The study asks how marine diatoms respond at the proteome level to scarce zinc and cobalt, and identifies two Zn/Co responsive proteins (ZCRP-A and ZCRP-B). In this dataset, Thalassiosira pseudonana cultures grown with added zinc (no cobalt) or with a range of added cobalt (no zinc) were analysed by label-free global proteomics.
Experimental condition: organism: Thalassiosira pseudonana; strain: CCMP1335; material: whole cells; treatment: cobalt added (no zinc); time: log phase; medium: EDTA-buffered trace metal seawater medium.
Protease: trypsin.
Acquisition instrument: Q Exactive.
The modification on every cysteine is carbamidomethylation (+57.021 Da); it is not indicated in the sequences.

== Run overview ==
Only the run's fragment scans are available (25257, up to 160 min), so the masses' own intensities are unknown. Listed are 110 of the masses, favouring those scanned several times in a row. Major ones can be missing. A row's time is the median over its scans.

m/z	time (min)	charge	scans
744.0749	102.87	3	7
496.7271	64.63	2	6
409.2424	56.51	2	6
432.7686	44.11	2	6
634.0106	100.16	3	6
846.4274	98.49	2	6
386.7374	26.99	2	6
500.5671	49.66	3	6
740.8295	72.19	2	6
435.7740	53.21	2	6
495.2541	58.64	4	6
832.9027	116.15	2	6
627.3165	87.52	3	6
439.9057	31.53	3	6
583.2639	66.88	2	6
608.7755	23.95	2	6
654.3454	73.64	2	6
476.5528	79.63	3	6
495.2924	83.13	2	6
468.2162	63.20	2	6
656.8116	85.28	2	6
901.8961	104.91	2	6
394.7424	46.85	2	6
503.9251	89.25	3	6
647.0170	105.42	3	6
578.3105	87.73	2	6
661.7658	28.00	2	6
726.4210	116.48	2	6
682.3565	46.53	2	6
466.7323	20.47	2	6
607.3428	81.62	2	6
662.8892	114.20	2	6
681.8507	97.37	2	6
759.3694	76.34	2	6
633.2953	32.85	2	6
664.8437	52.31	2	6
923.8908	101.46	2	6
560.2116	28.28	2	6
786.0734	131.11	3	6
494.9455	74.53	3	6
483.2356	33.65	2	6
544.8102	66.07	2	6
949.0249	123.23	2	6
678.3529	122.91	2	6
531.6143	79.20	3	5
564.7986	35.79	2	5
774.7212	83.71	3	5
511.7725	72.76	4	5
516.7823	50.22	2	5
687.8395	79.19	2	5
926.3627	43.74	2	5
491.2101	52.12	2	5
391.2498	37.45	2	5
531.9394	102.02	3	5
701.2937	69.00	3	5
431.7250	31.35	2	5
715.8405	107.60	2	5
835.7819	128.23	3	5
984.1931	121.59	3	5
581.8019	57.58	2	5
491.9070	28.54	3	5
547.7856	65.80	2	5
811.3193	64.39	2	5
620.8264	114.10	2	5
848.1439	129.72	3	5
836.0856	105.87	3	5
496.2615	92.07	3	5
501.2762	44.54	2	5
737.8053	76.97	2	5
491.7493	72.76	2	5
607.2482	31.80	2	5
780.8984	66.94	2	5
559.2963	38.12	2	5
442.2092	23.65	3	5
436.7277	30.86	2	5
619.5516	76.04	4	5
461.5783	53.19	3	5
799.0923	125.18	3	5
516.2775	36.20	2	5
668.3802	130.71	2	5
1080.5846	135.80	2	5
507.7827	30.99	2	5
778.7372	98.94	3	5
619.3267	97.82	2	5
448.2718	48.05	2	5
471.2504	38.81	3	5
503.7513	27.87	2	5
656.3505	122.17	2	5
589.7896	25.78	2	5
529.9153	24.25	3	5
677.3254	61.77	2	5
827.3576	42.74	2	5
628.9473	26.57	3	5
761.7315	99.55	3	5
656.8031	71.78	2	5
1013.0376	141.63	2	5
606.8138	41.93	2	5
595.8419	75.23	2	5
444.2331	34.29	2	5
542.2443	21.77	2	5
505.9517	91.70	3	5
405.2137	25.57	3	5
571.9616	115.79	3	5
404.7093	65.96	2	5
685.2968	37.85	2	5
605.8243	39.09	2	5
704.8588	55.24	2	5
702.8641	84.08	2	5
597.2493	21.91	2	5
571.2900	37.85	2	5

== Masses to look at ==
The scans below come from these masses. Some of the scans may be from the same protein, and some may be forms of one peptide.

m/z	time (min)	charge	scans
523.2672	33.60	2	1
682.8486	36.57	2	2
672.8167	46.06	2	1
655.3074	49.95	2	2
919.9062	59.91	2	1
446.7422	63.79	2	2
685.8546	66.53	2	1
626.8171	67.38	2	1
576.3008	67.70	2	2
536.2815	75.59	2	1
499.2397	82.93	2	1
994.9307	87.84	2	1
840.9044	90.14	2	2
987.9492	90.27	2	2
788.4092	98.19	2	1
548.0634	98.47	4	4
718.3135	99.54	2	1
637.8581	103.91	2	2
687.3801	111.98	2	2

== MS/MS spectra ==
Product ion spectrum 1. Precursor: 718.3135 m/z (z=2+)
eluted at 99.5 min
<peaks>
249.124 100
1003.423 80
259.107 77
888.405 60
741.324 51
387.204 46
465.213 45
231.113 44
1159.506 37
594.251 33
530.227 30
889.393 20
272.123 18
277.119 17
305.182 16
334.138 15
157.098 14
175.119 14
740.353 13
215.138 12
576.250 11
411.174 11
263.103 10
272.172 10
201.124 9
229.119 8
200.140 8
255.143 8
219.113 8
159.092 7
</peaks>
Marked peaks:
* 157.098 = int GV
* 200.140 = y2-H2O
* 201.124 = y2-NH3
* 249.124 = a2
* 259.107 = b2-H2O
* 263.103 = int DF
* 272.123 = int GVD
* 277.119 = b2
* 305.182 = y3
* 334.138 = b3
* 465.213 = y4
* 530.227 = b5-H2O
* 576.250 = y5-H2O
* 594.251 = y5
* 741.324 = y6
* 888.405 = y7
* 1003.423 = y8
* 1159.506 = y10
Matches:
  EFGVDFFECSAK, high

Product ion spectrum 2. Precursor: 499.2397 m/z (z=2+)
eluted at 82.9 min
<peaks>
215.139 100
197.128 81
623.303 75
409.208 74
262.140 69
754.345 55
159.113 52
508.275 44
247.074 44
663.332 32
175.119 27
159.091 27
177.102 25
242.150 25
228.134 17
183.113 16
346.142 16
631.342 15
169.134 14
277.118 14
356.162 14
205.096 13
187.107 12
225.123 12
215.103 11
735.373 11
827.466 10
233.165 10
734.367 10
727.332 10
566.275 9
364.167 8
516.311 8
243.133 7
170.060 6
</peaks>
Marked peaks:
* 187.107 = int DV-CO
* 215.103 = int DV
* 215.139 = a2
* 225.123 = b2-H2O
* 243.133 = b2
* 247.074 = int MD
* 262.140 = y2
* 346.142 = int MDV
* 356.162 = b3-H2O
* 409.208 = y3
* 508.275 = y4
* 623.303 = y5
* 754.345 = y6
Matches:
  ELMDVFDK via the M+1 peak, high

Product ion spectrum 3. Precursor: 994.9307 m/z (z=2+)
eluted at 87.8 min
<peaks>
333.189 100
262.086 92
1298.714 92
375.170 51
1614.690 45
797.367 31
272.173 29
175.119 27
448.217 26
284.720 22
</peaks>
Marked peaks:
* 175.119 = y1
* 262.086 = b2
* 333.189 = y3
* 375.170 = b3
* 448.217 = y4
* 797.367 = y6
* 1614.690 = y13
Matches:
  M[+15.9949]NIDTDTQWAYWDGTR, fairly high

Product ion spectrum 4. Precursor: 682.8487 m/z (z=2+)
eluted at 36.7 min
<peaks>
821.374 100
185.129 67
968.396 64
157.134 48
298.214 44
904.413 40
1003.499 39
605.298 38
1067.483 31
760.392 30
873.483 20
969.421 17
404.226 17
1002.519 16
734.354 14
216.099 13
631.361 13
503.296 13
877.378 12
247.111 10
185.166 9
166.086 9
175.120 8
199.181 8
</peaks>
Marked peaks:
* 157.134 = a2
* 175.120 = y1
* 185.129 = b2
* 216.099 = int NT
* 247.111 = int VM[+15.9949]
* 298.214 = b3
* 605.298 = y6
* 734.354 = y7
* 760.392 = b7
* 821.374 = y8
* 904.413 = y9-CH4SO
* 968.396 = y9
* 1067.483 = y10
Matches:
  AIIVM[+15.9949]SESGNTAR, high

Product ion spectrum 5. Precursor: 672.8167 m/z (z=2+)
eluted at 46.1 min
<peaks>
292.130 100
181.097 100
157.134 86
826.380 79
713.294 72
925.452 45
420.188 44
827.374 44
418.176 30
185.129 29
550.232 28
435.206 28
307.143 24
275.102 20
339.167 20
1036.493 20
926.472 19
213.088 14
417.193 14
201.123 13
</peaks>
Marked peaks:
* 275.102 = b2-NH3
* 292.130 = b2
* 307.143 = y2
* 417.193 = y3-H2O
* 418.176 = y3-NH3
* 420.188 = b3
* 435.206 = y3
* 550.232 = y4
* 713.294 = y5
* 826.380 = y6
* 925.452 = y7
* 1036.493 = y8-NH3
Matches:
  YQQVLYDQCK, high

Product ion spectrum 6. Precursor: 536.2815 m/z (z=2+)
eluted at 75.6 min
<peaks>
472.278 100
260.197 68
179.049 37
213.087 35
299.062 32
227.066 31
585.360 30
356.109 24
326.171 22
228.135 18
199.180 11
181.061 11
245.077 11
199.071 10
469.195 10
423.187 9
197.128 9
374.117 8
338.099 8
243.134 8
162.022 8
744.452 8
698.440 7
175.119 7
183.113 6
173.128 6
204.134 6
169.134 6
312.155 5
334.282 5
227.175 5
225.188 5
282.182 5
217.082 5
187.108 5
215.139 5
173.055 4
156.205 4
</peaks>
Marked peaks:
* 199.180 = int LL-CO
* 213.087 = int PD
* 215.139 = int EL-CO
* 217.082 = a2
* 227.066 = b2-H2O
* 227.175 = int LL
* 243.134 = int EL
* 245.077 = b2
* 260.197 = y2
* 326.171 = int LPD
* 356.109 = b3-H2O
* 374.117 = b3
* 469.195 = b4-H2O
* 472.278 = y4
* 585.360 = y5
* 698.440 = y6
Matches:
  EDELLPDIK, high

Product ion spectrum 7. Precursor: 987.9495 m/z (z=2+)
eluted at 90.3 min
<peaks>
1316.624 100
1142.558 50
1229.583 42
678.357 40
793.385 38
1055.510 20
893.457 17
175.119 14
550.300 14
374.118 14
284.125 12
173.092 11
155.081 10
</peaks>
Marked peaks:
* 155.081 = b2-H2O
* 173.092 = b2
* 175.119 = y1
* 284.125 = b3-H2O
* 374.118 = int EED
* 550.300 = y4
* 678.357 = y5
* 793.385 = y6
* 1055.510 = y8
* 1142.558 = y9
* 1229.583 = y10
* 1316.624 = y11
Matches:
  ATEEDLSSSYVDQDLFR, high

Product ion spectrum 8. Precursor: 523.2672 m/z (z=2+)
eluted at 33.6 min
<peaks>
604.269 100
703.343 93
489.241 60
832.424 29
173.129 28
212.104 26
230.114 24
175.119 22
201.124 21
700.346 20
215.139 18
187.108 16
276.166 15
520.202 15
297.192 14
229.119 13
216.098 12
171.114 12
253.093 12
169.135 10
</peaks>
Marked peaks:
* 173.129 = int SL-CO
* 175.119 = y1
* 201.124 = int SL
* 212.104 = b3-H2O
* 230.114 = b3
* 489.241 = y4
* 604.269 = y5
* 703.343 = y6
Matches:
  AASLVDANER, high

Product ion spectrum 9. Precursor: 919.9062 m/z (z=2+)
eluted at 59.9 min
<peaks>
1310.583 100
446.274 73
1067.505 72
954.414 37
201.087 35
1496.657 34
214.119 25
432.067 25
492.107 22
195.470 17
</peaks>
Marked peaks:
* 201.087 = int AE
* 214.119 = b3
* 446.274 = y4
* 954.414 = y8
* 1067.505 = y9
* 1310.583 = y12
* 1496.657 = y14
Matches:
  AAAEGEGGEIDDYDGITR, fairly high

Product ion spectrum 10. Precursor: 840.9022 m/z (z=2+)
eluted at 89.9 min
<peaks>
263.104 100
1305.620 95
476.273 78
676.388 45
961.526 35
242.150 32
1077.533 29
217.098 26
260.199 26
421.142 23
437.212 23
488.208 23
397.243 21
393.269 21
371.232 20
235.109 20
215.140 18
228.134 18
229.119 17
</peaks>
Marked peaks:
* 228.134 = int IN
* 229.119 = int DI
* 235.109 = a2
* 260.199 = y2
* 263.104 = b2
* 371.232 = y3-H2O
* 476.273 = y4
* 676.388 = y6
* 961.526 = y9
* 1305.620 = y12
Matches:
  FDINDDGEVSLSELK, fairly high

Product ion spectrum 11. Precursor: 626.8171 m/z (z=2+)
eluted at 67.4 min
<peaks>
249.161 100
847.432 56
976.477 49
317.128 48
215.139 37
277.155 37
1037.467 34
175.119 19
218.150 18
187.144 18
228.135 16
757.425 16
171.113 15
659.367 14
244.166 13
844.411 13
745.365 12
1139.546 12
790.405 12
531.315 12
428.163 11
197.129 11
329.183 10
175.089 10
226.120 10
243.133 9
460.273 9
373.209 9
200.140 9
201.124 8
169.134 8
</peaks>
Marked peaks:
* 200.140 = y2-H2O
* 201.124 = y2-NH3
* 215.139 = int LE-CO
* 218.150 = y2
* 243.133 = int LE
* 249.161 = a2
* 277.155 = b2
* 317.128 = int GMQ
* 329.183 = y3-H2O
* 460.273 = y4
* 531.315 = y5
* 659.367 = y6
* 790.405 = y7
* 847.432 = y8
* 976.477 = y9
* 1139.546 = y10
Matches:
  LYEGMQALEAK, high

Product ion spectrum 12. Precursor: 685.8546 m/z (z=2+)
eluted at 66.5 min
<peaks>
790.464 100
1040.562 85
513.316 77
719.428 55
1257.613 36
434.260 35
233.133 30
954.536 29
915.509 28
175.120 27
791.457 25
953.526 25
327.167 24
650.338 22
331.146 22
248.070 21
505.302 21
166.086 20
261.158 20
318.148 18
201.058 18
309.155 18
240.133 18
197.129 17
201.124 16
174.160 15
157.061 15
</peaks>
Marked peaks:
* 248.070 = int CS
* 331.146 = b3
* 434.260 = y4
* 505.302 = y5
* 719.428 = y7
* 790.464 = y8
* 953.526 = y9
* 954.536 = y9 isotope
* 1040.562 = y10
* 1257.613 = y12
Matches:
  LGCSYATLATSVK, high

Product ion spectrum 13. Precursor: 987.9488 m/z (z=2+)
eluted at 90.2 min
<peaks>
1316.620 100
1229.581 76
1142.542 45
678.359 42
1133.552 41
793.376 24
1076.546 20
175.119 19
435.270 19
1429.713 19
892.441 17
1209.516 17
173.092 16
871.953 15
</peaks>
The same precursor as scan 7 and at about the same time. Shared peaks include that scan's b2, y1, y5, y6, y9, y10 and y11.
Marked peaks:
* 173.092 = b2
* 175.119 = y1
* 435.270 = y3
* 678.359 = y5
* 793.376 = y6
* 892.441 = y7
* 1142.542 = y9
* 1229.581 = y10
* 1316.620 = y11
* 1429.713 = y12
Matches:
  ATEEDLSSSYVDQDLFR, high

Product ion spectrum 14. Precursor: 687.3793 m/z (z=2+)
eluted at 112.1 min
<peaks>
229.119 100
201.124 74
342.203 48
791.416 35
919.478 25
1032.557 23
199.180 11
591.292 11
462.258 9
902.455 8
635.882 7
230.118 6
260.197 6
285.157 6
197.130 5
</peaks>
Marked peaks:
* 201.124 = a2
* 229.119 = b2
* 260.197 = y2
* 342.203 = b3
* 462.258 = y4
* 791.416 = y7
* 902.455 = y8-NH3
* 919.478 = y8
* 1032.557 = y9
Matches:
  DLLLQTVESDLK, high

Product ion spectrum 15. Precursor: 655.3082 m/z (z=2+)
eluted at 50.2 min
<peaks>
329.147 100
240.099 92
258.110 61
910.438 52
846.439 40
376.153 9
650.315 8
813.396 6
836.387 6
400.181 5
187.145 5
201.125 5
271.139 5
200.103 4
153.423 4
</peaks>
Marked peaks:
* 200.103 = int QA
* 240.099 = b2-H2O
* 258.110 = b2
* 271.139 = int QAA
* 329.147 = b3
* 376.153 = int PYD
* 400.181 = b4
* 650.315 = y5
* 813.396 = y6
* 846.439 = y7-CH4SO
* 910.438 = y7
Matches:
  [+42.0106]-SQAAPYDM[+15.9949]QIK, high

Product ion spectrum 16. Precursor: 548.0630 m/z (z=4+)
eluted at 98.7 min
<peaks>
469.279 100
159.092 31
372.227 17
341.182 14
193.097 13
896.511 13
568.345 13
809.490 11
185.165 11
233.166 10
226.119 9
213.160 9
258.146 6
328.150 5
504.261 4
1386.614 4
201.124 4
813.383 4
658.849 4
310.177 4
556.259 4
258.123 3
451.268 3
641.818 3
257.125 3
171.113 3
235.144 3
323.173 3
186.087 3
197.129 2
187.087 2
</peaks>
Marked peaks: nothing assigned
Matches: no reliable match

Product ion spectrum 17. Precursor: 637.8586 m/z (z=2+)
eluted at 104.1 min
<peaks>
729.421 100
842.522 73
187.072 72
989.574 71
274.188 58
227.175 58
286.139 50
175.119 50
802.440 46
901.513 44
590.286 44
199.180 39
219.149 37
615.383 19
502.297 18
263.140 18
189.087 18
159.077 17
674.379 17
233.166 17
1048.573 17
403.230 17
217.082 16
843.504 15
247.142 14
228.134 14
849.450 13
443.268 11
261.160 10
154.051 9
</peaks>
Marked peaks: nothing assigned
Matches: unassigned

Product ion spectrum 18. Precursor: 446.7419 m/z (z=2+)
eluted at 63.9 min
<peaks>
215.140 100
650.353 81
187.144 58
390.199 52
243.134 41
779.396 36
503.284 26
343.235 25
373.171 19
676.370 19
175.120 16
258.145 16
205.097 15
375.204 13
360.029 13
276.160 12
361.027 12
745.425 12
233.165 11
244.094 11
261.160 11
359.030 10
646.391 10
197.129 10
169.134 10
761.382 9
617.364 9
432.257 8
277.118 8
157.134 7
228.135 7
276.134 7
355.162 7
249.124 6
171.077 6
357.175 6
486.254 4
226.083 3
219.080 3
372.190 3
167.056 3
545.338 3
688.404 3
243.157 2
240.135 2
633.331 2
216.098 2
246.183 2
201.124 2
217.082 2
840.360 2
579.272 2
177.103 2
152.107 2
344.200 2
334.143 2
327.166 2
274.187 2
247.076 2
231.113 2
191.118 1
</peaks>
Marked peaks:
* 215.140 = a2
* 216.098 = int NE-CO
* 226.083 = int NE-H2O
* 228.135 = int LN
* 233.165 = int FL-CO
* 243.134 = b2
* 244.094 = int NE
* 249.124 = int EF-CO
* 258.145 = y2-H2O
* 261.160 = int FL
* 276.160 = y2
* 277.118 = int EF
* 357.175 = int LNE
* 372.190 = b3-H2O
* 373.171 = y3-NH3
* 375.204 = int FLN
* 390.199 = b3
* 486.254 = y4-NH3
* 503.284 = b4
* 633.331 = y5-NH3
* 650.353 = y5
* 761.382 = y6-H2O
* 779.396 = y6
Matches:
  LEFLNEK, high

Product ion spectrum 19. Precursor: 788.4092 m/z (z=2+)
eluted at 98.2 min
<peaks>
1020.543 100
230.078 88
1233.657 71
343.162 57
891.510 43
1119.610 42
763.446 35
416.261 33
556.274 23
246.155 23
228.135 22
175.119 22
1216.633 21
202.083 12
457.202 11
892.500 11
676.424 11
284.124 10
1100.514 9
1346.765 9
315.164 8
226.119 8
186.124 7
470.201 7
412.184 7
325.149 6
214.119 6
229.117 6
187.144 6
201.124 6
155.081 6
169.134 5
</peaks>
Marked peaks:
* 175.119 = y1
* 186.124 = int NV-CO
* 201.124 = int DI-CO
* 202.083 = a2
* 214.119 = int NV
* 228.135 = int IN
* 229.117 = int DI
* 230.078 = b2
* 246.155 = y2
* 315.164 = a3
* 325.149 = b3-H2O
* 343.162 = b3
* 416.261 = y4
* 457.202 = b4
* 556.274 = b5
* 676.424 = y6
* 763.446 = y7
* 891.510 = y8
* 1020.543 = y9
* 1119.610 = y10
* 1216.633 = y11-NH3
* 1233.657 = y11
* 1346.765 = y12
Matches:
  NDINVEQSFLGIAR, high

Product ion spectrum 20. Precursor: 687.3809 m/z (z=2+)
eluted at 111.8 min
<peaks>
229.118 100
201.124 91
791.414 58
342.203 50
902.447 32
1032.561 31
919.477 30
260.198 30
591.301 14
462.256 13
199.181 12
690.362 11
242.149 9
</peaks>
Same precursor as scan 14 and at about the same time. Shared peaks include that scan's b2, b3, y2, y4, y7, y8 and y9.
Marked peaks:
* 201.124 = a2
* 229.118 = b2
* 242.149 = int LQ
* 260.198 = y2
* 342.203 = b3
* 462.256 = y4
* 591.301 = y5
* 690.362 = y6
* 791.414 = y7
* 902.447 = y8-NH3
* 919.477 = y8
* 1032.561 = y9
Matches:
  DLLLQTVESDLK, high

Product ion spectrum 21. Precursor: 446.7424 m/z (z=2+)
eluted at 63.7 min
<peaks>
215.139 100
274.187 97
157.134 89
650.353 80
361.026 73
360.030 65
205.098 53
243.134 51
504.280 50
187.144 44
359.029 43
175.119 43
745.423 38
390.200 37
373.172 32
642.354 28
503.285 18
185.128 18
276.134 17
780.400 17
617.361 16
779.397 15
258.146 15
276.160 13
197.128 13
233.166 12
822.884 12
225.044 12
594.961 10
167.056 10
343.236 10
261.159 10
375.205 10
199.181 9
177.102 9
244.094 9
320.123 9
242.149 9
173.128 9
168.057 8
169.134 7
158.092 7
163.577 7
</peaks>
The same precursor as scan 18 and at about the same time. Recurring here: that scan's b2, b3, b4, y2, y5 and y6.
Marked peaks:
* 215.139 = a2
* 243.134 = b2
* 258.146 = y2-H2O
* 276.160 = y2
* 373.172 = y3-NH3
* 375.205 = int FLN
* 390.200 = b3
* 503.285 = b4
* 650.353 = y5
* 779.397 = y6
Matches:
  LEFLNEK, high

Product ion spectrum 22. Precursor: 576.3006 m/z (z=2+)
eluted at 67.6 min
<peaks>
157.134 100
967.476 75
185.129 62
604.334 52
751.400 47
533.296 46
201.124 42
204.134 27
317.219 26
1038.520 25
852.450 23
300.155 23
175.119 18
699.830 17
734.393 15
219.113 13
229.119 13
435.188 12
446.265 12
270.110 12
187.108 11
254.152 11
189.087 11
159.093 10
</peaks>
Marked peaks:
* 157.134 = a2
* 185.129 = b2
* 187.108 = y2-NH3
* 204.134 = y2
* 219.113 = int FA
* 300.155 = b3
* 317.219 = y3
* 435.188 = int ADTF
* 446.265 = y4
* 533.296 = y5
* 604.334 = y6
* 751.400 = y7
* 852.450 = y8
* 967.476 = y9
* 1038.520 = y10
Matches:
  LADTFASEIGK, high

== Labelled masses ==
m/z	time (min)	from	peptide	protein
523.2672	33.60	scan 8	AASLVDANER	Eukaryotic translation initiation factor 3 subunit 8 (B8C3Y2)
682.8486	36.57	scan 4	AIIVM[+15.9949]SESGNTAR	PYK1
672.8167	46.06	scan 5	YQQVLYDQCK	FAD-binding domain-containing protein (B8C2G9)
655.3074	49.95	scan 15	[+42.0106]-SQAAPYDM[+15.9949]QIK	TpSec4b
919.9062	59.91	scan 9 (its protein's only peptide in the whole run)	AAAEGEGGEIDDYDGITR	VTT domain-containing protein (B8CC46) (rests on one peptide)
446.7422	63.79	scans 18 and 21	LEFLNEK	Plant like protein (B8BS98)
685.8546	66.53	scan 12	LGCSYATLATSVK	PYK1
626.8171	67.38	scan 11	LYEGMQALEAK	Uncharacterized protein (B8BVQ1)
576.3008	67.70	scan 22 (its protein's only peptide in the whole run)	LADTFASEIGK	DUF92 domain-containing protein (B8C7J6) (rests on one peptide)
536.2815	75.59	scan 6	EDELLPDIK	FAD-binding domain-containing protein (B8C2G9)
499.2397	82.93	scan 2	ELMDVFDK via the M+1 peak	Plant like protein (B8BS98)
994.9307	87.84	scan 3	M[+15.9949]NIDTDTQWAYWDGTR	fructose-bisphosphate aldolase (B8C631)
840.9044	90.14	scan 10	FDINDDGEVSLSELK	Plant like protein (B8BS98)
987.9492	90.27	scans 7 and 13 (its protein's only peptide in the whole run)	ATEEDLSSSYVDQDLFR	SEA domain-containing protein (B8BV84) (rests on one peptide)
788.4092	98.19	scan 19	NDINVEQSFLGIAR	TpSec4b
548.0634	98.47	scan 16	unlabelled	-
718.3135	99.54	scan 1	EFGVDFFECSAK	TpSec4b
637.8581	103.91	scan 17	unlabelled	-
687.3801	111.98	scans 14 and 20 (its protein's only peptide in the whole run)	DLLLQTVESDLK	glucan endo-1,3-beta-D-glucosidase (B8BR99) (rests on one peptide)

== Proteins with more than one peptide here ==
- Scans 1, 15 and 19: 3 peptides of Rab-type small G protein (TpSec4b, B8BY77, Thalassiosira pseudonana). These scans cover residues 2-12 and 144-169 of its 181 residues.
- Scans 2, 10, 18 and 21: 3 peptides of Plant like protein (THAPSDRAFT_1909, B8BS98, Thalassiosira pseudonana). These scans cover residues 102-116, 134-141 and 194-200 of its 387 residues.
- Scans 4 and 12: 2 peptides of Pyruvate kinase (PYK1, B8BZT6, Thalassiosira pseudonana). These scans cover residues 136-148 and 412-424 of its 510 residues.
- Scans 5 and 6: 2 peptides of FAD-binding domain-containing protein (THAPSDRAFT_22671, B8C2G9, Thalassiosira pseudonana). These scans cover residues 157-165 and 281-290 of its 646 residues.